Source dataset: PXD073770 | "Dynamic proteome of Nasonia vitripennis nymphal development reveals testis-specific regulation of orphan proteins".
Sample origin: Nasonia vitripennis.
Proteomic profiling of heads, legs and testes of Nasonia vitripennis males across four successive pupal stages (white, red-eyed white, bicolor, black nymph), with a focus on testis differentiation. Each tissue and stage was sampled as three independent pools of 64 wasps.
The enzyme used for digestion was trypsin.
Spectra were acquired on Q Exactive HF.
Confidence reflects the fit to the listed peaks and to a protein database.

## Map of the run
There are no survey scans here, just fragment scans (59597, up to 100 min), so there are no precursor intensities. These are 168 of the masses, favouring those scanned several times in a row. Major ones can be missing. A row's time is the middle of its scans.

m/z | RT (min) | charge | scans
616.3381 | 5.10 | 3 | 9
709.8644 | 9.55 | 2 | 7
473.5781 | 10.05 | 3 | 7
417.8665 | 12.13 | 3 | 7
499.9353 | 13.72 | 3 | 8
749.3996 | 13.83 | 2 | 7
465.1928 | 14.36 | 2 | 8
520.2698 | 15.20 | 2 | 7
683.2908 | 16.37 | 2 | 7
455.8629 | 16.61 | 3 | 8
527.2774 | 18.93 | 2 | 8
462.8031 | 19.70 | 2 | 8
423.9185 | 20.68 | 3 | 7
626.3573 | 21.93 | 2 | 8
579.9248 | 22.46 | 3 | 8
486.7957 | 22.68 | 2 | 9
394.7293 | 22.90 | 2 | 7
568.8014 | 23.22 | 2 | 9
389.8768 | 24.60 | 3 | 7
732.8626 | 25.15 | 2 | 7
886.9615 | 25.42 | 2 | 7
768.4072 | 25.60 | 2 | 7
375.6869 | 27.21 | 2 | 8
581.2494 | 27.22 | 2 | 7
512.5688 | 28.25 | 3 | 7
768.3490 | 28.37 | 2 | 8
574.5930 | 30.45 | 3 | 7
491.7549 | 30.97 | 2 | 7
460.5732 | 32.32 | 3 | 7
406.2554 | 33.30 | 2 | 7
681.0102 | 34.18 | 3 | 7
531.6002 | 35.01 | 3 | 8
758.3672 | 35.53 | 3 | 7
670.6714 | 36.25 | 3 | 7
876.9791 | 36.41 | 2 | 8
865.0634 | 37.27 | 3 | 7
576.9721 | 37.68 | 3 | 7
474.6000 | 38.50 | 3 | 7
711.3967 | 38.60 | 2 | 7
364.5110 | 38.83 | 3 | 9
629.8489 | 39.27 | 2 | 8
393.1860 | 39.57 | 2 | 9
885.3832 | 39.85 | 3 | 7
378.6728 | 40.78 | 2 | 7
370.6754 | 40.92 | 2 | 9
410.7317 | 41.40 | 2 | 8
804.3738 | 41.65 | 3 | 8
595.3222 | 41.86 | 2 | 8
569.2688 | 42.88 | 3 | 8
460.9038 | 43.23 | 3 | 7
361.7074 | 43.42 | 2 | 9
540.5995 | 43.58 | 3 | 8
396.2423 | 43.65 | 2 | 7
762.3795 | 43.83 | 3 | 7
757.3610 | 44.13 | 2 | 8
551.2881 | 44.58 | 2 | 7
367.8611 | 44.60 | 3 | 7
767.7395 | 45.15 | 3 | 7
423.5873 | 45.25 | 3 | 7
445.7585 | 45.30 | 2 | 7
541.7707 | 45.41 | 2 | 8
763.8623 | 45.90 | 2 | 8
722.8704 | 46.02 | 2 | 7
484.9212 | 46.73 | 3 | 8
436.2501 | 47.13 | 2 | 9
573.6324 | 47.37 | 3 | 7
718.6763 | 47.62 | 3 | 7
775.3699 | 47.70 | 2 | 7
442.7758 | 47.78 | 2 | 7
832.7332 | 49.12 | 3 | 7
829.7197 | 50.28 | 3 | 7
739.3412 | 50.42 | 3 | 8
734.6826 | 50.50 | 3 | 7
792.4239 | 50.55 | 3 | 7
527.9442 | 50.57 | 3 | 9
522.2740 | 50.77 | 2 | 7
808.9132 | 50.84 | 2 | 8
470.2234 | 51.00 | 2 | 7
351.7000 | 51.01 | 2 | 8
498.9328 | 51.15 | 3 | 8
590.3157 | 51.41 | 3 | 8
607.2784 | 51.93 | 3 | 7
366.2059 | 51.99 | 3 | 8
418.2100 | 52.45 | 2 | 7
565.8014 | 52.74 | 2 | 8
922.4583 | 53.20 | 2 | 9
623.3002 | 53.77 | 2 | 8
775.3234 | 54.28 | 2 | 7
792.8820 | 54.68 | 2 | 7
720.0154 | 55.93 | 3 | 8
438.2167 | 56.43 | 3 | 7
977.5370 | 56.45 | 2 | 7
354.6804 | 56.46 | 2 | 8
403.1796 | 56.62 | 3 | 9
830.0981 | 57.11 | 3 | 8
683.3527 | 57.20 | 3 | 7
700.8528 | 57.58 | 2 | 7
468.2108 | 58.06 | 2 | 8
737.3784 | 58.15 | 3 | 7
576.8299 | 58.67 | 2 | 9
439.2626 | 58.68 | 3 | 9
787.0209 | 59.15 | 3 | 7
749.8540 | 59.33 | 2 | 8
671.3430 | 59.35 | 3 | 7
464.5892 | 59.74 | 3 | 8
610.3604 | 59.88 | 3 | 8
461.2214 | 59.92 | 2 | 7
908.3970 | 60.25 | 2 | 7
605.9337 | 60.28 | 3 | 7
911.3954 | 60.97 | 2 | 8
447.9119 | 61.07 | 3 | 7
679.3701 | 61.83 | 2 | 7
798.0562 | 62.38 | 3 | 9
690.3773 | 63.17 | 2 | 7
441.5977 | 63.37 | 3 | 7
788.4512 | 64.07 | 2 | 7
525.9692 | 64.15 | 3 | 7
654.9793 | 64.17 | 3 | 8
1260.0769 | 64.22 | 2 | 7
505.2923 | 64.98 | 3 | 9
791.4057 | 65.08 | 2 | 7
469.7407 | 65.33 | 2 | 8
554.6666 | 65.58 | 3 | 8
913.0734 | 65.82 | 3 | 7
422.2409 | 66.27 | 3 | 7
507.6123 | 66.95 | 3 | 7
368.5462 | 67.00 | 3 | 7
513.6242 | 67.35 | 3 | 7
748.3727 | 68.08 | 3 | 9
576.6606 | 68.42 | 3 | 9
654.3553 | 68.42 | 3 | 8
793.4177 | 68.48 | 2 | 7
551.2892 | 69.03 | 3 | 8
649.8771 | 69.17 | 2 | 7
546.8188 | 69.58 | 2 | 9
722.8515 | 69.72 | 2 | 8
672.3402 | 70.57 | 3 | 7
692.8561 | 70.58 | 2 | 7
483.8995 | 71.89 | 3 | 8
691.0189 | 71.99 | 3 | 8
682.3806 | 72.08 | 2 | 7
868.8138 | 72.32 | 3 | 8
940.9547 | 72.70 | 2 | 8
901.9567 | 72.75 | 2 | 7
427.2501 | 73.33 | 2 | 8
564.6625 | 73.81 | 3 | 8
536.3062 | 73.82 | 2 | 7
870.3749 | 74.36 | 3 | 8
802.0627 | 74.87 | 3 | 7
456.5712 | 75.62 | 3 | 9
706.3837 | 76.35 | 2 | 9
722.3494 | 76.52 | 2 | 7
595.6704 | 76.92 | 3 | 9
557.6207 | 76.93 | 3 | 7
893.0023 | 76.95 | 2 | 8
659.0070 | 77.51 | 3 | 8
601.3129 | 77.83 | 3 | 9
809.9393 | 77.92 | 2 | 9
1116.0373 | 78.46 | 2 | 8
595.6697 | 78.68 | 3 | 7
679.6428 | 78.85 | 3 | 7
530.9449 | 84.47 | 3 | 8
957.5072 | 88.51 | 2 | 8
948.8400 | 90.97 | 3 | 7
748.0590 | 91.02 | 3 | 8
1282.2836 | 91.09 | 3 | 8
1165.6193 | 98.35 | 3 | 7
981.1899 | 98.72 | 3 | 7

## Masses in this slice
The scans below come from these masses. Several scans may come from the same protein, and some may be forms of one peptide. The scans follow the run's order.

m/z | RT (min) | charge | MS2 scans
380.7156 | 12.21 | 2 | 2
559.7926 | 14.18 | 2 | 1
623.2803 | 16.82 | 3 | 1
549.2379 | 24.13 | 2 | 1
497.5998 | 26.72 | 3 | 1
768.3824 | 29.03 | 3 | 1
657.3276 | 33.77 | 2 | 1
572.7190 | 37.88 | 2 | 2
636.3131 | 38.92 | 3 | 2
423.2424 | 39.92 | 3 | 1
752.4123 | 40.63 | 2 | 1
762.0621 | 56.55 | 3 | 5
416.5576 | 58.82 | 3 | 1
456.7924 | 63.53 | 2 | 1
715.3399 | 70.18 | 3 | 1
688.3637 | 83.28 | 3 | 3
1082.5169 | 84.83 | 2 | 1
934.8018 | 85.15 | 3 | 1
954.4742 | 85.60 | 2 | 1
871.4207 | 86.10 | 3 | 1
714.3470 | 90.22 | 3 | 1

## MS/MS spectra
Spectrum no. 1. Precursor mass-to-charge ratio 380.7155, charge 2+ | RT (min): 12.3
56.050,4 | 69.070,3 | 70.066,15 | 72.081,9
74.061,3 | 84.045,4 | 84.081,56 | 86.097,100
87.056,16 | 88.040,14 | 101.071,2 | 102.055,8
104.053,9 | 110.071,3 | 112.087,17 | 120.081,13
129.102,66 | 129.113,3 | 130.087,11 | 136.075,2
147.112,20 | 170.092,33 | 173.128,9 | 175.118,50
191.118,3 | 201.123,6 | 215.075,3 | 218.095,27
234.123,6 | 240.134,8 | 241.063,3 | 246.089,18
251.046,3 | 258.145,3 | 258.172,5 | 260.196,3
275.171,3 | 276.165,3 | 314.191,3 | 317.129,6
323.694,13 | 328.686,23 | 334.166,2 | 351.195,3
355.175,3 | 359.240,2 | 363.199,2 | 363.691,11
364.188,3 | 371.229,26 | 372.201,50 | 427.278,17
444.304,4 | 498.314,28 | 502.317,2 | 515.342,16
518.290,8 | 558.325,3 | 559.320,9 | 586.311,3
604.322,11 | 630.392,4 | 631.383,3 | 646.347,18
Top hit: MGGRLAR [70%]; another sequence or form [30%]
Fragment matches: [(86.097, "imm(L/I)"), (372.201, "precursor-NH3++"), (175.118, "y1+"), (498.314, "y4-NH3+"), (218.095, "a3+"), (246.089, "b3+"), (112.087, "imm(R-NH3)"), (515.342, "y4+"), (104.053, "imm(M)"), (258.172, "y4++"), (586.311, "b6+"), (258.145, "b5++"), (129.113, "imm(R)"), (359.240, "y3+")]

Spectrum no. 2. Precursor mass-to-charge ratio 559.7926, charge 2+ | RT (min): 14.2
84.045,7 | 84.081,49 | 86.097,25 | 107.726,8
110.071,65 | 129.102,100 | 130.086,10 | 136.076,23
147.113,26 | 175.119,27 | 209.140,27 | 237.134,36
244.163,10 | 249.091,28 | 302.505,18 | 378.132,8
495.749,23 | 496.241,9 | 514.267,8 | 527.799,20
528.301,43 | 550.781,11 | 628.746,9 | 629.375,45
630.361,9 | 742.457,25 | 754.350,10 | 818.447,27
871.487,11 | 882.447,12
Top hit: no peptide assigned

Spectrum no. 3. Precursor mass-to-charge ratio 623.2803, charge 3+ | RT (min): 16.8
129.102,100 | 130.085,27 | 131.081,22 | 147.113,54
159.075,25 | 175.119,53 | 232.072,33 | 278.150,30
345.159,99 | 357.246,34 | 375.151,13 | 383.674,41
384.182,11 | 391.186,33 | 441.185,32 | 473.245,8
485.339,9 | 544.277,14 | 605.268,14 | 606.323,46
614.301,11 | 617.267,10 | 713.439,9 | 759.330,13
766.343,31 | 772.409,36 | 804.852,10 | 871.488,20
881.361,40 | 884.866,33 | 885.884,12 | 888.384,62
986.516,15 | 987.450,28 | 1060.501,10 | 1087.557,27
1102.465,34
Top hit: VC[Carbamidomethyl]ERVDEVDC[Carbamidomethyl]SKSER [99%]
Fragment matches: [(888.384, "b7+"), (175.119, "y1+"), (606.323, "y5+"), (383.674, "y6++"), (881.361, "y7+"), (1102.465, "b9+"), (884.866, "y14++"), (391.186, "y3+"), (441.185, "y7++"), (766.343, "y6+"), (987.450, "b8+"), (759.330, "b6+"), (804.852, "y13++"), (617.267, "precursor-H2O+++")]

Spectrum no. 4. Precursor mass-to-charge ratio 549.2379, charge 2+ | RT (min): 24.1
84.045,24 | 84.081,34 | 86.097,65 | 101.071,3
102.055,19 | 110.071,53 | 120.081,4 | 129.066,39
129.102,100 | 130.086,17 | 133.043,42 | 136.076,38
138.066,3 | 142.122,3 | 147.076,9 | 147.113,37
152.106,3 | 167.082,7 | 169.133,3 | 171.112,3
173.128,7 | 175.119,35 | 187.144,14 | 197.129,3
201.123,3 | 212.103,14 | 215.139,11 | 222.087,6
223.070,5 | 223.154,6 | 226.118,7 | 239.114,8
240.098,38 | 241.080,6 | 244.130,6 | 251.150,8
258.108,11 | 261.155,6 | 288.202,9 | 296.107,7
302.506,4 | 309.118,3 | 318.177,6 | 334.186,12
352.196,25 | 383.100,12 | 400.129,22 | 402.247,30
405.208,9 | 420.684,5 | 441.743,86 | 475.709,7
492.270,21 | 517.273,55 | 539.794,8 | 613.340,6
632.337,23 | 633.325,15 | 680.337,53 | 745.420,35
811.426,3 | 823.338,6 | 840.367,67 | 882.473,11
Top hit: EQC[Carbamidomethyl]YDNIR [99%]
Fragment matches: [(840.367, "y6+"), (86.097, "imm(L/I)"), (517.273, "y4+"), (680.337, "y5+"), (133.043, "imm(C(cam))"), (240.098, "b2-H2O+"), (136.076, "imm(Y)"), (175.119, "y1+"), (402.247, "y3+"), (84.045, "imm(E-H2O)"), (400.129, "b3-H2O+"), (102.055, "a1+"), (258.108, "b2+"), (288.202, "y2+"), (475.709, "y7-H2O++"), (823.338, "y6-NH3+"), (241.080, "b2-NH3+"), (420.684, "y6++"), (101.071, "imm(Q)")]
Likely also present: LTHLNLSGNK/2 at m/z 548.81, with y1+ 147.113, b2+ 215.139, y2+ 261.155, y3+ 318.177, b3+ 352.196, y4+ 405.208, y6+ 632.337, y7+ 745.420, y8+ 882.473

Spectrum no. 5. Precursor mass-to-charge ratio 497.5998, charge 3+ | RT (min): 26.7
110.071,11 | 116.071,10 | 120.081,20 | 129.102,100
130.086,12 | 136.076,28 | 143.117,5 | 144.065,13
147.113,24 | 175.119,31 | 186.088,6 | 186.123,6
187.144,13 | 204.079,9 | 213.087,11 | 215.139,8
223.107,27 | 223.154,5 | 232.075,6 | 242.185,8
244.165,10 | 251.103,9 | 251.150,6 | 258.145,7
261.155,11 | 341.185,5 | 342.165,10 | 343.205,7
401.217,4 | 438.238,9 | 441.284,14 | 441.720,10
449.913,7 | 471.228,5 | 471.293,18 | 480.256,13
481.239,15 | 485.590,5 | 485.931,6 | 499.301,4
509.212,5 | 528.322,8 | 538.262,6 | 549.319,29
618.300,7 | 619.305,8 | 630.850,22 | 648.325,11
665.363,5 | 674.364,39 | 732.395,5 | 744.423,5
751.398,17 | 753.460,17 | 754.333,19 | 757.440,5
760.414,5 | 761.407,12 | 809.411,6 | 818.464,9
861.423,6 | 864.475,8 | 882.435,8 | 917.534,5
Top hit: [Acetyl]-TSYTDKGPKPIGGK [99%]
Fragment matches: [(129.102, "y1-H2O+"), (674.364, "y13++"), (549.319, "y11++"), (136.076, "imm(Y)"), (147.113, "y1+"), (630.850, "y12++"), (471.293, "y5+"), (753.460, "y8+"), (441.284, "y9++"), (144.065, "b1+"), (130.086, "y1-NH3+"), (261.155, "y3+"), (213.087, "b2-H2O+"), (116.071, "a1+"), (449.913, "y13+++"), (186.123, "y2-H2O+"), (665.363, "y13-H2O++")]

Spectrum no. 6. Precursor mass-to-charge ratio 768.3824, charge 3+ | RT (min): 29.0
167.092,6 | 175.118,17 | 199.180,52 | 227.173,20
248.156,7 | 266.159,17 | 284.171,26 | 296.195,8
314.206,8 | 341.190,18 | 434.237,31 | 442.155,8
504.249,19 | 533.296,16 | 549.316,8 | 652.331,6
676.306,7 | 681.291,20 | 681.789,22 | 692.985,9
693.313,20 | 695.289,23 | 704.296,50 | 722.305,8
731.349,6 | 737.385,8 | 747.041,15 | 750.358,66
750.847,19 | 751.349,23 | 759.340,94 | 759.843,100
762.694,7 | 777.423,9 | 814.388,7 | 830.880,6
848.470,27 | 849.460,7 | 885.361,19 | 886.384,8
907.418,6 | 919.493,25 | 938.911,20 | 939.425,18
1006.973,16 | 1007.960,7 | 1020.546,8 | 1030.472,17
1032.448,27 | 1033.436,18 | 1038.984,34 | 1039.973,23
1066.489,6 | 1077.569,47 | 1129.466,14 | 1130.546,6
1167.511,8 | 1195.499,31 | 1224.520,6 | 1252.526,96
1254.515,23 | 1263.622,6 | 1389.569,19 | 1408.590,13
Top hit: LLSLSEKTEEQNNM[Oxidation]HVASTR [90%]
Fragment matches: [(199.180, "a2+"), (1038.984, "y18++"), (434.237, "y4+"), (227.173, "b2+"), (938.911, "y16++"), (175.118, "y1+"), (1030.472, "y18-NH3++"), (533.296, "y5+"), (1006.973, "y18-CH4SO++"), (747.041, "precursor-CH4SO+++"), (692.985, "y18+++"), (886.384, "y15-H2O++"), (296.195, "b3-H2O+"), (314.206, "b3+"), (762.694, "precursor-NH3+++"), (830.880, "y14++")]
Likely also present: SYRGEEYFYGHK/2 at m/z 768.35, with y2+ 284.171, y3+ 341.190, y4+ 504.249, b6+ 722.305, b7+ 885.361, b9+ 1195.499, b11+ 1389.569

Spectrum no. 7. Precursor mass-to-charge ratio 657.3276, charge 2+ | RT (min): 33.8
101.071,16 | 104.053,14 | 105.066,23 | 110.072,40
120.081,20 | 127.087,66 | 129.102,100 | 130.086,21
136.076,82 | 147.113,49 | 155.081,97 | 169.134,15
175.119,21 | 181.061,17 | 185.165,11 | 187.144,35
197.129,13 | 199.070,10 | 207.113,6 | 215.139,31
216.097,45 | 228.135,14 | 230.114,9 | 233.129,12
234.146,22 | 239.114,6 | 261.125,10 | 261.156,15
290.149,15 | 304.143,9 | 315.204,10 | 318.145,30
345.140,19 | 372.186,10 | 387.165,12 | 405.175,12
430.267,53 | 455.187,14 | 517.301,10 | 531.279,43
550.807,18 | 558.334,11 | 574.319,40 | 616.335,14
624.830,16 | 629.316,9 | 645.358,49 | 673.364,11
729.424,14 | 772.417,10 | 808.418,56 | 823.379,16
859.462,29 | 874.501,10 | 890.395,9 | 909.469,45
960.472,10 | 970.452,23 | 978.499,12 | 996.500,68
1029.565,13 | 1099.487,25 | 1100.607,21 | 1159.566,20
Top hit: GPYSTYAGSPVSK [90%]
Fragment matches: [(129.102, "y1-H2O+"), (155.081, "b2+"), (136.076, "imm(Y)"), (996.500, "y10+"), (127.087, "a2+"), (808.418, "y8+"), (430.267, "y4+"), (147.113, "y1+"), (645.358, "y7+"), (909.469, "y9+"), (216.097, "internal-AGS"), (574.319, "y6+"), (318.145, "b3+"), (234.146, "y2+"), (130.086, "y1-NH3+"), (1159.566, "y11+"), (169.134, "internal-PV-CO"), (290.149, "a3+"), (197.129, "internal-PV"), (233.129, "internal-PY-CO"), (405.175, "b4+"), (978.499, "y10-H2O+"), (387.165, "b4-H2O+"), (517.301, "y5+"), (261.125, "internal-PY"), (315.204, "y3-H2O+")]
Likely also present: TLAGLSVDGKPTR/2 at m/z 657.87, with y1+ 175.119, b2+ 215.139, y5+ 558.334, y6+ 673.364, y8+ 859.462, y10+ 1029.565, y11+ 1100.607

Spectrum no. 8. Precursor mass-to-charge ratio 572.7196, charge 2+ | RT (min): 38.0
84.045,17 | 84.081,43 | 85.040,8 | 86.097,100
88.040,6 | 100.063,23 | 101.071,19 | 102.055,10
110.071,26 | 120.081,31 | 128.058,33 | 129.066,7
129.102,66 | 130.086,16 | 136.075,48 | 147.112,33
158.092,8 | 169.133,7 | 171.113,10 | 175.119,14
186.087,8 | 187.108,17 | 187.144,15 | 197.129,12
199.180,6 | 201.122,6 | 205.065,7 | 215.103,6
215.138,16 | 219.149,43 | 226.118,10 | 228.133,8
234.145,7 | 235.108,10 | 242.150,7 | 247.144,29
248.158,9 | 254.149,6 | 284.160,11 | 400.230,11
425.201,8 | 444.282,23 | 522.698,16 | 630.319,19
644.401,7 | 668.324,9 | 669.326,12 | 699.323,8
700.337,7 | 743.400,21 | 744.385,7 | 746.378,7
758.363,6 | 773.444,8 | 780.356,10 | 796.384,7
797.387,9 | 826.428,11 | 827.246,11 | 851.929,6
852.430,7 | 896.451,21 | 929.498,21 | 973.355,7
Top hit: unidentified

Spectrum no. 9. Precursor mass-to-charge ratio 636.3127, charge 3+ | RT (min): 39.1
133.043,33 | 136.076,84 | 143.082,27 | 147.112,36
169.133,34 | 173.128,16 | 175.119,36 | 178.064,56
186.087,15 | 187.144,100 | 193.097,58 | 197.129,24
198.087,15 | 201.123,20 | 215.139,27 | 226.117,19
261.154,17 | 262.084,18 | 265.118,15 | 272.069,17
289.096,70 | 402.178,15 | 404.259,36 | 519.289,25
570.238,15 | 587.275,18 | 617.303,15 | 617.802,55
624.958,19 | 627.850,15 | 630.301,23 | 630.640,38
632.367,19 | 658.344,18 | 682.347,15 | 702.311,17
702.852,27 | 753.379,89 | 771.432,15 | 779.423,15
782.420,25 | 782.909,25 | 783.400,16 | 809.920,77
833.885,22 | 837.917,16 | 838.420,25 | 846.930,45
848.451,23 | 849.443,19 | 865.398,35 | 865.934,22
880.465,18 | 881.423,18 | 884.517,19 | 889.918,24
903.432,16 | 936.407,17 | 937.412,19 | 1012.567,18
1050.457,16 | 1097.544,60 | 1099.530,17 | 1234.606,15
Top hit: C[Carbamidomethyl]QITGLHGC[Carbamidomethyl]TFIDKTR [99%]
Fragment matches: [(753.379, "y13++"), (809.920, "y14++"), (289.096, "b2+"), (1097.544, "y9+"), (617.802, "y10++"), (630.640, "precursor-NH3+++"), (175.119, "y1+"), (404.259, "y3+"), (133.043, "a1+"), (702.852, "y12++"), (519.289, "y4+"), (630.301, "precursor-H2O+++"), (632.367, "y5+"), (272.069, "b2-NH3+"), (1234.606, "y10+"), (402.178, "b3+")]

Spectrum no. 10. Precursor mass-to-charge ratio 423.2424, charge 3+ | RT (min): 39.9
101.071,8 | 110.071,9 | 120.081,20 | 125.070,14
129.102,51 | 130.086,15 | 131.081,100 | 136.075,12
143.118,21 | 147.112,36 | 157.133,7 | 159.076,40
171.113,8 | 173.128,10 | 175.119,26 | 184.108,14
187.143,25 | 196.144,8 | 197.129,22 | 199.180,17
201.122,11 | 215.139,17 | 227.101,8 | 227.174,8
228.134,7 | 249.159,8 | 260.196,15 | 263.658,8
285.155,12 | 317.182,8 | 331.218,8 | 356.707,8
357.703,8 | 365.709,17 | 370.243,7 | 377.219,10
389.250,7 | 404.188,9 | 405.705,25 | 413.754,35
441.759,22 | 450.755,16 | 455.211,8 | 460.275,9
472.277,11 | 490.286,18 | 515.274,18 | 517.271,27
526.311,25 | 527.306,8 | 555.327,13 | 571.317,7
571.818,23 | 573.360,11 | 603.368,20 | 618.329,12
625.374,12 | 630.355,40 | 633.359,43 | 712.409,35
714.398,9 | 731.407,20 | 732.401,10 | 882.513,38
Top hit: SAGGIGLSVHTIR [99%]
Fragment matches: [(131.081, "a2+"), (159.076, "b2+"), (882.513, "y8+"), (712.409, "y6+"), (175.119, "y1+"), (526.311, "y4+"), (441.759, "y8++"), (555.327, "y11++"), (625.374, "y5+"), (285.155, "internal-GGIG"), (110.071, "imm(H)"), (263.658, "y4++"), (356.707, "y6++"), (228.134, "internal-GGI"), (389.250, "y3+")]

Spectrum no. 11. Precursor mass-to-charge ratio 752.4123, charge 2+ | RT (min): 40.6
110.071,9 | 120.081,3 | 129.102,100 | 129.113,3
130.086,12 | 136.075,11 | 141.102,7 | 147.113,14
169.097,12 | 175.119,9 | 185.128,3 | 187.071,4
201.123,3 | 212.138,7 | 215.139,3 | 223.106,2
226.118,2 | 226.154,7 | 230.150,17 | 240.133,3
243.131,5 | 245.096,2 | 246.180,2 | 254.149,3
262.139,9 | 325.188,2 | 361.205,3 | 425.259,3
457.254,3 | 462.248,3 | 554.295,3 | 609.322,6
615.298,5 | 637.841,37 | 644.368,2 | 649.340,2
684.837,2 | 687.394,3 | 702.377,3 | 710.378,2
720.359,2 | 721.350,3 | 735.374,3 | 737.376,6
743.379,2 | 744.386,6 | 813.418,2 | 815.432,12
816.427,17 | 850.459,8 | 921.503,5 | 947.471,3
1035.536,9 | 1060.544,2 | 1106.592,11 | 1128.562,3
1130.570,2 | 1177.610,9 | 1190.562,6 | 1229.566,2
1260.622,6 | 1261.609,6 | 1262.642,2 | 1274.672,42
Top hit: TKPAANALQFTVDK [99%]
Fragment matches: [(129.102, "y1-H2O+"), (1274.672, "y12+"), (637.841, "y12++"), (230.150, "b2+"), (147.113, "y1+"), (130.086, "y1-NH3+"), (169.097, "internal-PA"), (1106.592, "y10+"), (1177.610, "y11+"), (262.139, "y2+"), (1035.536, "y9+"), (850.459, "y7+"), (212.138, "b2-H2O+"), (141.102, "internal-PA-CO"), (226.154, "internal-KP"), (609.322, "y5+"), (737.376, "y6+"), (921.503, "y8+"), (361.205, "y3+"), (120.081, "imm(F)"), (201.123, "internal-TV"), (240.133, "internal-PAA"), (462.248, "y4+"), (185.128, "internal-AL"), (720.359, "y6-NH3+")]

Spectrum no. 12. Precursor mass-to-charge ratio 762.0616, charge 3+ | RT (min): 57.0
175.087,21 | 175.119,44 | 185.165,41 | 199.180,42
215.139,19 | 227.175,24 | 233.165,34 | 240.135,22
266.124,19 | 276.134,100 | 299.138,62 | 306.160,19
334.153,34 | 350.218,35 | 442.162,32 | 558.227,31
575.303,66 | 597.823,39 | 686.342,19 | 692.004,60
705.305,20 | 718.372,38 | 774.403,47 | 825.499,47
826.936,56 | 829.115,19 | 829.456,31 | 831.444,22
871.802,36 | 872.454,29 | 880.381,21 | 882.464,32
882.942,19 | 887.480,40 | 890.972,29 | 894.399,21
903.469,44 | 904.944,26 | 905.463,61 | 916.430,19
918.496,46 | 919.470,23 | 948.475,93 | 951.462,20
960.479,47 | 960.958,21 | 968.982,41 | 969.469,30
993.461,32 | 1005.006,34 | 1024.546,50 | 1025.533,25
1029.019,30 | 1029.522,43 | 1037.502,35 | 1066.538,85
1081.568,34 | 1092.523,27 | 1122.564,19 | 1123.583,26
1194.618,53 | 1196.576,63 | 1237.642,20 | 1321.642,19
Top hit: GAFIDQSQSLNVHIAQPTTEK [90%]
Fragment matches: [(276.134, "b3+"), (948.475, "y17++"), (575.303, "y5+"), (826.936, "y15++"), (1024.546, "y9+"), (774.403, "y7+"), (887.480, "y8+"), (1005.006, "b19++"), (882.464, "y16-NH3++"), (890.972, "y16++"), (1237.642, "y11+"), (916.430, "b9-H2O+"), (686.342, "y6-NH3+")]
Likely also present: VIHQADDDVVKYC[Carbamidomethyl]NDILLR/3 at m/z 762.72, with y1+ 175.119, b3+ 350.218, b8+ 894.399, y7+ 903.469, b9+ 993.461, y8+ 1066.538

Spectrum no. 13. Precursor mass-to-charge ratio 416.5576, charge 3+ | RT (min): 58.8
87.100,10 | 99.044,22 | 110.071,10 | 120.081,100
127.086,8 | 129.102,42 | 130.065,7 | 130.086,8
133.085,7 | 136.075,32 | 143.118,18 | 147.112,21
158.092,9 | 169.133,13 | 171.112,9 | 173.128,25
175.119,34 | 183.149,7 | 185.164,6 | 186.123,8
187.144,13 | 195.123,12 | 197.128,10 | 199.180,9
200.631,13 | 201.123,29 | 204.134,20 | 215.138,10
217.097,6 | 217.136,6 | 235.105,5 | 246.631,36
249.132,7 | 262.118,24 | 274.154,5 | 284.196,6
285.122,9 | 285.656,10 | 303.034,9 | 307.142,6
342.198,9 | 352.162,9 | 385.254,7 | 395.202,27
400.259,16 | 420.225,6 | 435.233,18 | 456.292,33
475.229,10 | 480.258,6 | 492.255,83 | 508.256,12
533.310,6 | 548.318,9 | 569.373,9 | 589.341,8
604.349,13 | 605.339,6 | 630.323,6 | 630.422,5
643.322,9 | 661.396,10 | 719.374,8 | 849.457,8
Top hit: YKGFFLPGYR [90%]
Fragment matches: [(120.081, "imm(F)"), (492.255, "y4+"), (246.631, "y4++"), (175.119, "y1+"), (136.075, "imm(Y)"), (395.202, "y3+"), (475.229, "y4-NH3+"), (643.322, "b5+"), (158.092, "y1-NH3+"), (352.162, "internal-GFF"), (480.258, "internal-KGFF"), (605.339, "y5+"), (274.154, "b2-H2O+")]

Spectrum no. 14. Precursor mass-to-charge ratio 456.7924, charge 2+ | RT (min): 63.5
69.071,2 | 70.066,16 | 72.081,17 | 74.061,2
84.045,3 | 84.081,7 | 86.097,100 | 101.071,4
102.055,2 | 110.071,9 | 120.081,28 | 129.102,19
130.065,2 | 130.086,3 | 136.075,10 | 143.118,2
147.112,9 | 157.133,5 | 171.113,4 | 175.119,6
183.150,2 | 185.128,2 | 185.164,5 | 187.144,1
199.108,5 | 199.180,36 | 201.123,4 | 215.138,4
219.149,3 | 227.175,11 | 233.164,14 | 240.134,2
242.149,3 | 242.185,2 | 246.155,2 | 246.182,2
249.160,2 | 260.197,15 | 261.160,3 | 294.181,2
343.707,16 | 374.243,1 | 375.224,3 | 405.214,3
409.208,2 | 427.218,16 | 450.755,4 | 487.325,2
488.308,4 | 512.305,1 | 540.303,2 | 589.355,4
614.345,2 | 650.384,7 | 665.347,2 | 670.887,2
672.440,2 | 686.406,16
Top hit: LLPTIDLK [99%]
Fragment matches: [(86.097, "imm(L/I)"), (199.180, "a2+"), (129.102, "y1-H2O+"), (70.066, "imm(P)"), (343.707, "y6++"), (686.406, "y6+"), (427.218, "internal-PTID"), (260.197, "y2+"), (227.175, "b2+"), (147.112, "y1+"), (84.081, "imm(K-NH3)"), (199.108, "internal-PT"), (589.355, "y5+"), (488.308, "y4+"), (171.113, "internal-PT-CO"), (215.138, "internal-TI"), (130.086, "y1-NH3+"), (375.224, "y3+"), (540.303, "internal-PTIDL"), (74.061, "imm(T)"), (242.185, "y2-H2O+"), (187.144, "internal-TI-CO")]

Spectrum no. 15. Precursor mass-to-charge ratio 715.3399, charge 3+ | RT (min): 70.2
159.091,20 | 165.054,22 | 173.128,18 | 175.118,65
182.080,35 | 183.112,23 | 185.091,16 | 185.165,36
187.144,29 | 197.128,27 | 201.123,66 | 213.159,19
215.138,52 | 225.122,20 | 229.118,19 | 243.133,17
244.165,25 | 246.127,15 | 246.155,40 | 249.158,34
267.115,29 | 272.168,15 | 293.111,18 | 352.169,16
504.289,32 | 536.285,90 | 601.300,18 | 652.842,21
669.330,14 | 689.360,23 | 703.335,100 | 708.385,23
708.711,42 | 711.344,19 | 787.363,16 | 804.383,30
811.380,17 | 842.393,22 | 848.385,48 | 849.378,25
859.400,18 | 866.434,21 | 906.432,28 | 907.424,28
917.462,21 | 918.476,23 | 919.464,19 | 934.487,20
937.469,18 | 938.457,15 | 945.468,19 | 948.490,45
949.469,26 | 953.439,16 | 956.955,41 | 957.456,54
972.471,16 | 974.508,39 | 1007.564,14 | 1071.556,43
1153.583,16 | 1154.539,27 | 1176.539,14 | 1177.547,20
Top hit: DPPC[Carbamidomethyl]EEDVARLLERC[Carbamidomethyl]QR with an M+1 precursor [60%]; another sequence or form [40%]
Fragment matches: [(175.118, "y1+"), (957.456, "y15-NH3++"), (956.955, "y15-H2O++"), (974.508, "y7+"), (708.385, "y11++"), (601.300, "y4-H2O+"), (185.091, "a2+")]

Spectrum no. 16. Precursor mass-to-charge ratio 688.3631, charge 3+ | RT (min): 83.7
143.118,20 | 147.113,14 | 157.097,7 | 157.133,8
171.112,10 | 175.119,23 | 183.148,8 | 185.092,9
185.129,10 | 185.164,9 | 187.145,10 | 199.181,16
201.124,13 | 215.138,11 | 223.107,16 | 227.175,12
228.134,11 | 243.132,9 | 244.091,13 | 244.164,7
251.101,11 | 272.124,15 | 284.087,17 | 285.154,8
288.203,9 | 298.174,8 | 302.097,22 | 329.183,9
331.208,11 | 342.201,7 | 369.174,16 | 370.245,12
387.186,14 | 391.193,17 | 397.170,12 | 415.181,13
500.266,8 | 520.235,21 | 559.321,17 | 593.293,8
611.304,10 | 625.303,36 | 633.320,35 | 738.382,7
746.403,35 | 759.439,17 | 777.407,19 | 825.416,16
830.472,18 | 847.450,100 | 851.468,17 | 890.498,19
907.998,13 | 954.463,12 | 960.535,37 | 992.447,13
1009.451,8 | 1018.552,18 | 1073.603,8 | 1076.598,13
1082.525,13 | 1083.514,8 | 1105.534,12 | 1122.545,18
Top hit: GLGGILLEDIQESLPHSER [99%]
Fragment matches: [(625.303, "y5+"), (175.119, "y1+"), (143.118, "a2+"), (391.193, "y3+"), (825.416, "y7+"), (1082.525, "y9+"), (954.463, "y8+"), (228.134, "b3+"), (171.112, "b2+"), (285.154, "b4+"), (738.382, "y6+")]
Likely also present: EGDLLTLLESER/2 at m/z 687.86, with b3+ 302.097, b4+ 415.181, y4+ 520.235, y5+ 633.320, y6+ 746.403, y7+ 847.450, y8+ 960.535

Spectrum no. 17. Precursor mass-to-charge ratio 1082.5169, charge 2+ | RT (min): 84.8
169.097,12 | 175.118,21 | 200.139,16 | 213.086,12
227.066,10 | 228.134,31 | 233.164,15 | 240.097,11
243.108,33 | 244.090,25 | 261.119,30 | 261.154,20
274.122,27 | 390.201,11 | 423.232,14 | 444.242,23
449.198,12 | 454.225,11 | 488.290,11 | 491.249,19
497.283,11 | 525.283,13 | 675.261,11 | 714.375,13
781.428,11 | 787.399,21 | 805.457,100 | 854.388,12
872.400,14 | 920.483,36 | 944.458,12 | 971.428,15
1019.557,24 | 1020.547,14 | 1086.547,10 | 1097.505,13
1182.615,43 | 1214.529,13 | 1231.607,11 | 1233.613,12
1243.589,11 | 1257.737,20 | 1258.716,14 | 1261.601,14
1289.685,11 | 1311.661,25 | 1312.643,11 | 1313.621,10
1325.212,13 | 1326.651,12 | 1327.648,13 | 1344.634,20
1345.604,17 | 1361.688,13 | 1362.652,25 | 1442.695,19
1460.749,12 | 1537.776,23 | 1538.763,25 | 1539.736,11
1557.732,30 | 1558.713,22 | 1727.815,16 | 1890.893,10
Top hit: LC[Carbamidomethyl]YGLDMEYVDPTAITFR [90%]
Fragment matches: [(805.457, "y7+"), (1182.615, "y10+"), (920.483, "y8+"), (1557.732, "y13+"), (274.122, "b2+"), (1311.661, "y11+"), (1019.557, "y9+"), (175.118, "y1+"), (1442.695, "y12+"), (1727.815, "y15+"), (423.232, "y3+"), (1539.736, "y13-H2O+"), (1890.893, "y16+")]

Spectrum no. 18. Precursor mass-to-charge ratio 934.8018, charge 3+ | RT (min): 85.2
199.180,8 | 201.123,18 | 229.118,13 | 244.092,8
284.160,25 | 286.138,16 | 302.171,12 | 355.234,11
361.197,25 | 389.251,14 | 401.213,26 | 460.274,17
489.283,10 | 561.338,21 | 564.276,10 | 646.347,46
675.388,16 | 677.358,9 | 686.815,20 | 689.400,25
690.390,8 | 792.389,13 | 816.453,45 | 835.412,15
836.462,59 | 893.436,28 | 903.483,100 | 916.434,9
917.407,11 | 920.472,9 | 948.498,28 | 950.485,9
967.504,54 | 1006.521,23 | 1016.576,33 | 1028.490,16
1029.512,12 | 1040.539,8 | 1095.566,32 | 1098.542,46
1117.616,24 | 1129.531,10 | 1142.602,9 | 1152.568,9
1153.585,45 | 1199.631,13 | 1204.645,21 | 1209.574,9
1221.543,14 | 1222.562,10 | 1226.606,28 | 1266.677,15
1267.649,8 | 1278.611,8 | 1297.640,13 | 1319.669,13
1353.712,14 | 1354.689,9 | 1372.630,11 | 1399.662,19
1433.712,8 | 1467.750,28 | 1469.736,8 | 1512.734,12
Top hit: no reliable match
Seems to contain ions of: STLVNSLFLTDLYPER/2 at m/z 934.49, with b3+ 302.171, y3+ 401.213, y4+ 564.276, y5+ 677.358, y6+ 792.389, y7+ 893.436, y8+ 1006.521, y9+ 1153.585, y10+ 1266.677, y11+ 1353.712, y12+ 1467.750

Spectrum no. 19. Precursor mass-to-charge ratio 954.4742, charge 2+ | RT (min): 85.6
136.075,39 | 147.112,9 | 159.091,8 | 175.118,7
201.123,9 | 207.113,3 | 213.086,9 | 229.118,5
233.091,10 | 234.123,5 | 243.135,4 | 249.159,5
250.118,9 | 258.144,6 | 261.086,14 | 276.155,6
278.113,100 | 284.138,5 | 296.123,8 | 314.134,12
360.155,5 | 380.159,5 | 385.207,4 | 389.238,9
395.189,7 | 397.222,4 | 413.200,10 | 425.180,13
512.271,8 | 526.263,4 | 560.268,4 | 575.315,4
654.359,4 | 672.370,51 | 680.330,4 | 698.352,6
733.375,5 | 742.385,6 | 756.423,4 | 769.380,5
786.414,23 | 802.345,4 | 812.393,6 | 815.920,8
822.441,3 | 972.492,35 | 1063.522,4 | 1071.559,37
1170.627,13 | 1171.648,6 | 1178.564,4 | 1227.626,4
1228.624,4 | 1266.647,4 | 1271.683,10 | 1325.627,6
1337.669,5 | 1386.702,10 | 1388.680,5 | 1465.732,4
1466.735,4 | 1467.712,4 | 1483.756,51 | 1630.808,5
Top hit: YNFPDTVVWNPWLEK [99%]
Fragment matches: [(278.113, "b2+"), (672.370, "y5+"), (1483.756, "y12+"), (136.075, "imm(Y)"), (1071.559, "y8+"), (972.492, "y7+"), (786.414, "y6+"), (261.086, "b2-NH3+"), (425.180, "b3+"), (1170.627, "y9+"), (314.134, "internal-PDT"), (1271.683, "y10+"), (413.200, "internal-PDTV"), (1386.702, "y11+"), (250.118, "a2+"), (389.238, "y3+"), (213.086, "internal-PD"), (201.123, "internal-TV"), (147.112, "y1+"), (512.271, "internal-PDTVV"), (815.920, "y13++"), (159.091, "imm(W)"), (296.123, "internal-PDT-H2O"), (276.155, "y2+"), (698.352, "internal-PDTVVW"), (742.385, "y12++"), (258.144, "y2-H2O+"), (733.375, "y12-H2O++"), (284.138, "internal-PW"), (769.380, "y6-NH3+"), (1630.808, "y13+"), (360.155, "internal-FPD"), (526.263, "internal-PWLE"), (397.222, "internal-PWL"), (1466.735, "y12-NH3+"), (575.315, "y4+"), (654.359, "y5-H2O+"), (1465.732, "y12-H2O+"), (243.135, "internal-LE")]

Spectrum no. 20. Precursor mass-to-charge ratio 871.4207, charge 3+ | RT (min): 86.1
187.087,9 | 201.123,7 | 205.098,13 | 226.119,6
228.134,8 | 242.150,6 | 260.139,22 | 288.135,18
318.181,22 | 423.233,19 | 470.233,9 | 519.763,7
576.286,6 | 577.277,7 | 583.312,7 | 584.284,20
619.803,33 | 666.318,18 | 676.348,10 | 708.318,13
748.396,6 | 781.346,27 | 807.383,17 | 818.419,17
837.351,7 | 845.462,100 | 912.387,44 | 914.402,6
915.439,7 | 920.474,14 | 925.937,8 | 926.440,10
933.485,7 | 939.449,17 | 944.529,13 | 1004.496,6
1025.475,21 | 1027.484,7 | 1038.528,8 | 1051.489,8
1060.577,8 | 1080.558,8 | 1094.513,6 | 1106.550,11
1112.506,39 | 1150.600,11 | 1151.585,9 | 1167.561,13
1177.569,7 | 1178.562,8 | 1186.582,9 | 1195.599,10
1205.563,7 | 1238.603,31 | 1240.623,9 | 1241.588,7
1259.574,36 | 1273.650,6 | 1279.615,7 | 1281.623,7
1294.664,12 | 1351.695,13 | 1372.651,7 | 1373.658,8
Top hit: SPERLPSGDVEAIFSLMDNEFTR with an M+2 precursor [99%]
Fragment matches: [(912.387, "y7+"), (1112.506, "y9+"), (1259.574, "y10+"), (619.803, "b12++"), (1238.603, "b12+"), (781.346, "y6+"), (1025.475, "y8+"), (584.284, "b11++"), (423.233, "y3+"), (666.318, "y5+"), (807.383, "b8-NH3+"), (939.449, "b9+"), (1351.695, "b13+"), (1167.561, "b11+"), (676.348, "b13++"), (470.233, "b4+"), (1038.528, "b10+"), (1373.658, "y11+ M+1"), (519.763, "b10++"), (1372.651, "y11+"), (583.312, "b5+"), (201.123, "internal-SL"), (1094.513, "b20++")]

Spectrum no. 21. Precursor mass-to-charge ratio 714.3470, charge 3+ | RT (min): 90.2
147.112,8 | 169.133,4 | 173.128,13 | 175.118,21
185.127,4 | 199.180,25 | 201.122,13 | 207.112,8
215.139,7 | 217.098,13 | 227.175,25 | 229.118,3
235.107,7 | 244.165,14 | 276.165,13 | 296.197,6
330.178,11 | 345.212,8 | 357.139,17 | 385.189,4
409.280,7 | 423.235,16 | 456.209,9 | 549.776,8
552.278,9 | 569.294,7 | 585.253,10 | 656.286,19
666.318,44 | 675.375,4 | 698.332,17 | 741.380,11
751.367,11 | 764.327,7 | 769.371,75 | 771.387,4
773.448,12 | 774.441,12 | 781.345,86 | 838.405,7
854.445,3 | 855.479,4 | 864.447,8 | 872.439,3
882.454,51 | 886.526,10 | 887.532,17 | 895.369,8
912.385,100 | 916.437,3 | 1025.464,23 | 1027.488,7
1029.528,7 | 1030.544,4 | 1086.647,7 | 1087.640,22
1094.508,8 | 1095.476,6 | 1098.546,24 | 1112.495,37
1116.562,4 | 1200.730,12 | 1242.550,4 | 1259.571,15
Top hit: LPSGDVEAIFSLMDNEFTR [98%]
Fragment matches: [(912.385, "y7+"), (781.345, "y6+"), (769.371, "b8+"), (882.454, "b9+"), (666.318, "y5+"), (1112.495, "y9+"), (1098.546, "b11-H2O+"), (1025.464, "y8+"), (175.118, "y1+"), (357.139, "internal-PSGD"), (698.332, "b7+"), (423.235, "y3+"), (1259.571, "y10+"), (276.165, "y2+"), (173.128, "internal-SL-CO"), (217.098, "internal-FS-H2O"), (201.122, "internal-SL"), (741.380, "a8+"), (751.367, "b8-H2O+"), (585.253, "internal-PSGDVE"), (456.209, "internal-PSGDV"), (552.278, "y4+"), (895.369, "y7-NH3+"), (207.112, "internal-FS-CO"), (864.447, "b9-H2O+"), (764.327, "y6-NH3+"), (235.107, "internal-FS"), (1029.528, "b10+"), (569.294, "b6+"), (1095.476, "y9-NH3+"), (1116.562, "b11+"), (1242.550, "y10-NH3+"), (185.127, "internal-AI"), (229.118, "internal-VE")]

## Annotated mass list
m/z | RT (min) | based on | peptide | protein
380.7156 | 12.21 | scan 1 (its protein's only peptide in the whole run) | MGGRLAR (uncertain) | Uncharacterized protein (A0A7M7TAK6), if the peptide is right (rests on one peptide)
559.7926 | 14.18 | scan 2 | unassigned | -
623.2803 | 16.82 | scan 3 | VC[Carbamidomethyl]ERVDEVDC[Carbamidomethyl]SKSER | Chitin-binding type-2 domain-containing protein (A0A7M7R2G8)
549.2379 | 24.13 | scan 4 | EQC[Carbamidomethyl]YDNIR | Coronin (A0A7M7QSN5)
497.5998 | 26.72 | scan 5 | [Acetyl]-TSYTDKGPKPIGGK | 4-hydroxyphenylpyruvate dioxygenase (A0A7M7LR21)
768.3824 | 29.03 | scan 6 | LLSLSEKTEEQNNM[Oxidation]HVASTR | Chitin-binding type-2 domain-containing protein (A0A7M7R2G8)
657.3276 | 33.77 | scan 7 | GPYSTYAGSPVSK | Ribonucleoside-diphosphate reductase (A0A7M7PXA7)
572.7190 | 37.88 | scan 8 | unassigned | -
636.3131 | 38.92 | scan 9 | C[Carbamidomethyl]QITGLHGC[Carbamidomethyl]TFIDKTR | glucose-6-phosphate 1-epimerase (A0A7M7G1L2)
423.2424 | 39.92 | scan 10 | SAGGIGLSVHTIR | Ribonucleoside-diphosphate reductase (A0A7M7PXA7)
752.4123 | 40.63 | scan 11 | TKPAANALQFTVDK | Ribonucleoside-diphosphate reductase (A0A7M7PXA7)
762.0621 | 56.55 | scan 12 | GAFIDQSQSLNVHIAQPTTEK | Ribonucleoside-diphosphate reductase (A0A7M7PXA7)
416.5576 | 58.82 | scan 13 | YKGFFLPGYR | 4-hydroxyphenylpyruvate dioxygenase (A0A7M7LR21)
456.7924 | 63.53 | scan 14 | LLPTIDLK | 4-hydroxyphenylpyruvate dioxygenase (A0A7M7LR21)
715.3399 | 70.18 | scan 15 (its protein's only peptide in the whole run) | DPPC[Carbamidomethyl]EEDVARLLERC[Carbamidomethyl]QR with an M+1 precursor (uncertain) | Uncharacterized protein (A0A7M7TAK6), if the peptide is right (rests on one peptide)
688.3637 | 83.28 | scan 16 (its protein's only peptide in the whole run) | GLGGILLEDIQESLPHSER | Transcription initiation factor IIE subunit beta (A0A7M7IT96) (rests on one peptide)
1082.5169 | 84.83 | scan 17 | LC[Carbamidomethyl]YGLDMEYVDPTAITFR | Ribonucleoside-diphosphate reductase (A0A7M7PXA7)
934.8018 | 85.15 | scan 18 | unassigned | -
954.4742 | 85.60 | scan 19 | YNFPDTVVWNPWLEK | glucose-6-phosphate 1-epimerase (A0A7M7G1L2)
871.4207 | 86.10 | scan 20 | SPERLPSGDVEAIFSLMDNEFTR with an M+2 precursor | glucose-6-phosphate 1-epimerase (A0A7M7G1L2)
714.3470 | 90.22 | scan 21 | LPSGDVEAIFSLMDNEFTR | glucose-6-phosphate 1-epimerase (A0A7M7G1L2)

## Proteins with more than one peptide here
- Scans 3 and 6: 2 peptides of Chitin-binding type-2 domain-containing protein (A0A7M7R2G8). These scans cover residues 98-112 and 1240-1259 of its 1715 residues.
- Scans 5, 13 and 14: 3 peptides of 4-hydroxyphenylpyruvate dioxygenase (A0A7M7LR21). These scans cover residues 2-15, 152-161 and 171-178 of its 380 residues.
- Scans 7, 10, 11, 12 and 17: 5 peptides of Ribonucleoside-diphosphate reductase (A0A7M7PXA7). These scans cover residues 31-48, 250-262, 558-570, 706-726 and 748-761 of its 806 residues.
- Scans 9, 19, 20 and 21: 4 peptides of glucose-6-phosphate 1-epimerase (A0A7M7G1L2). These scans cover residues 117-139, 192-207 and 252-266 of its 310 residues.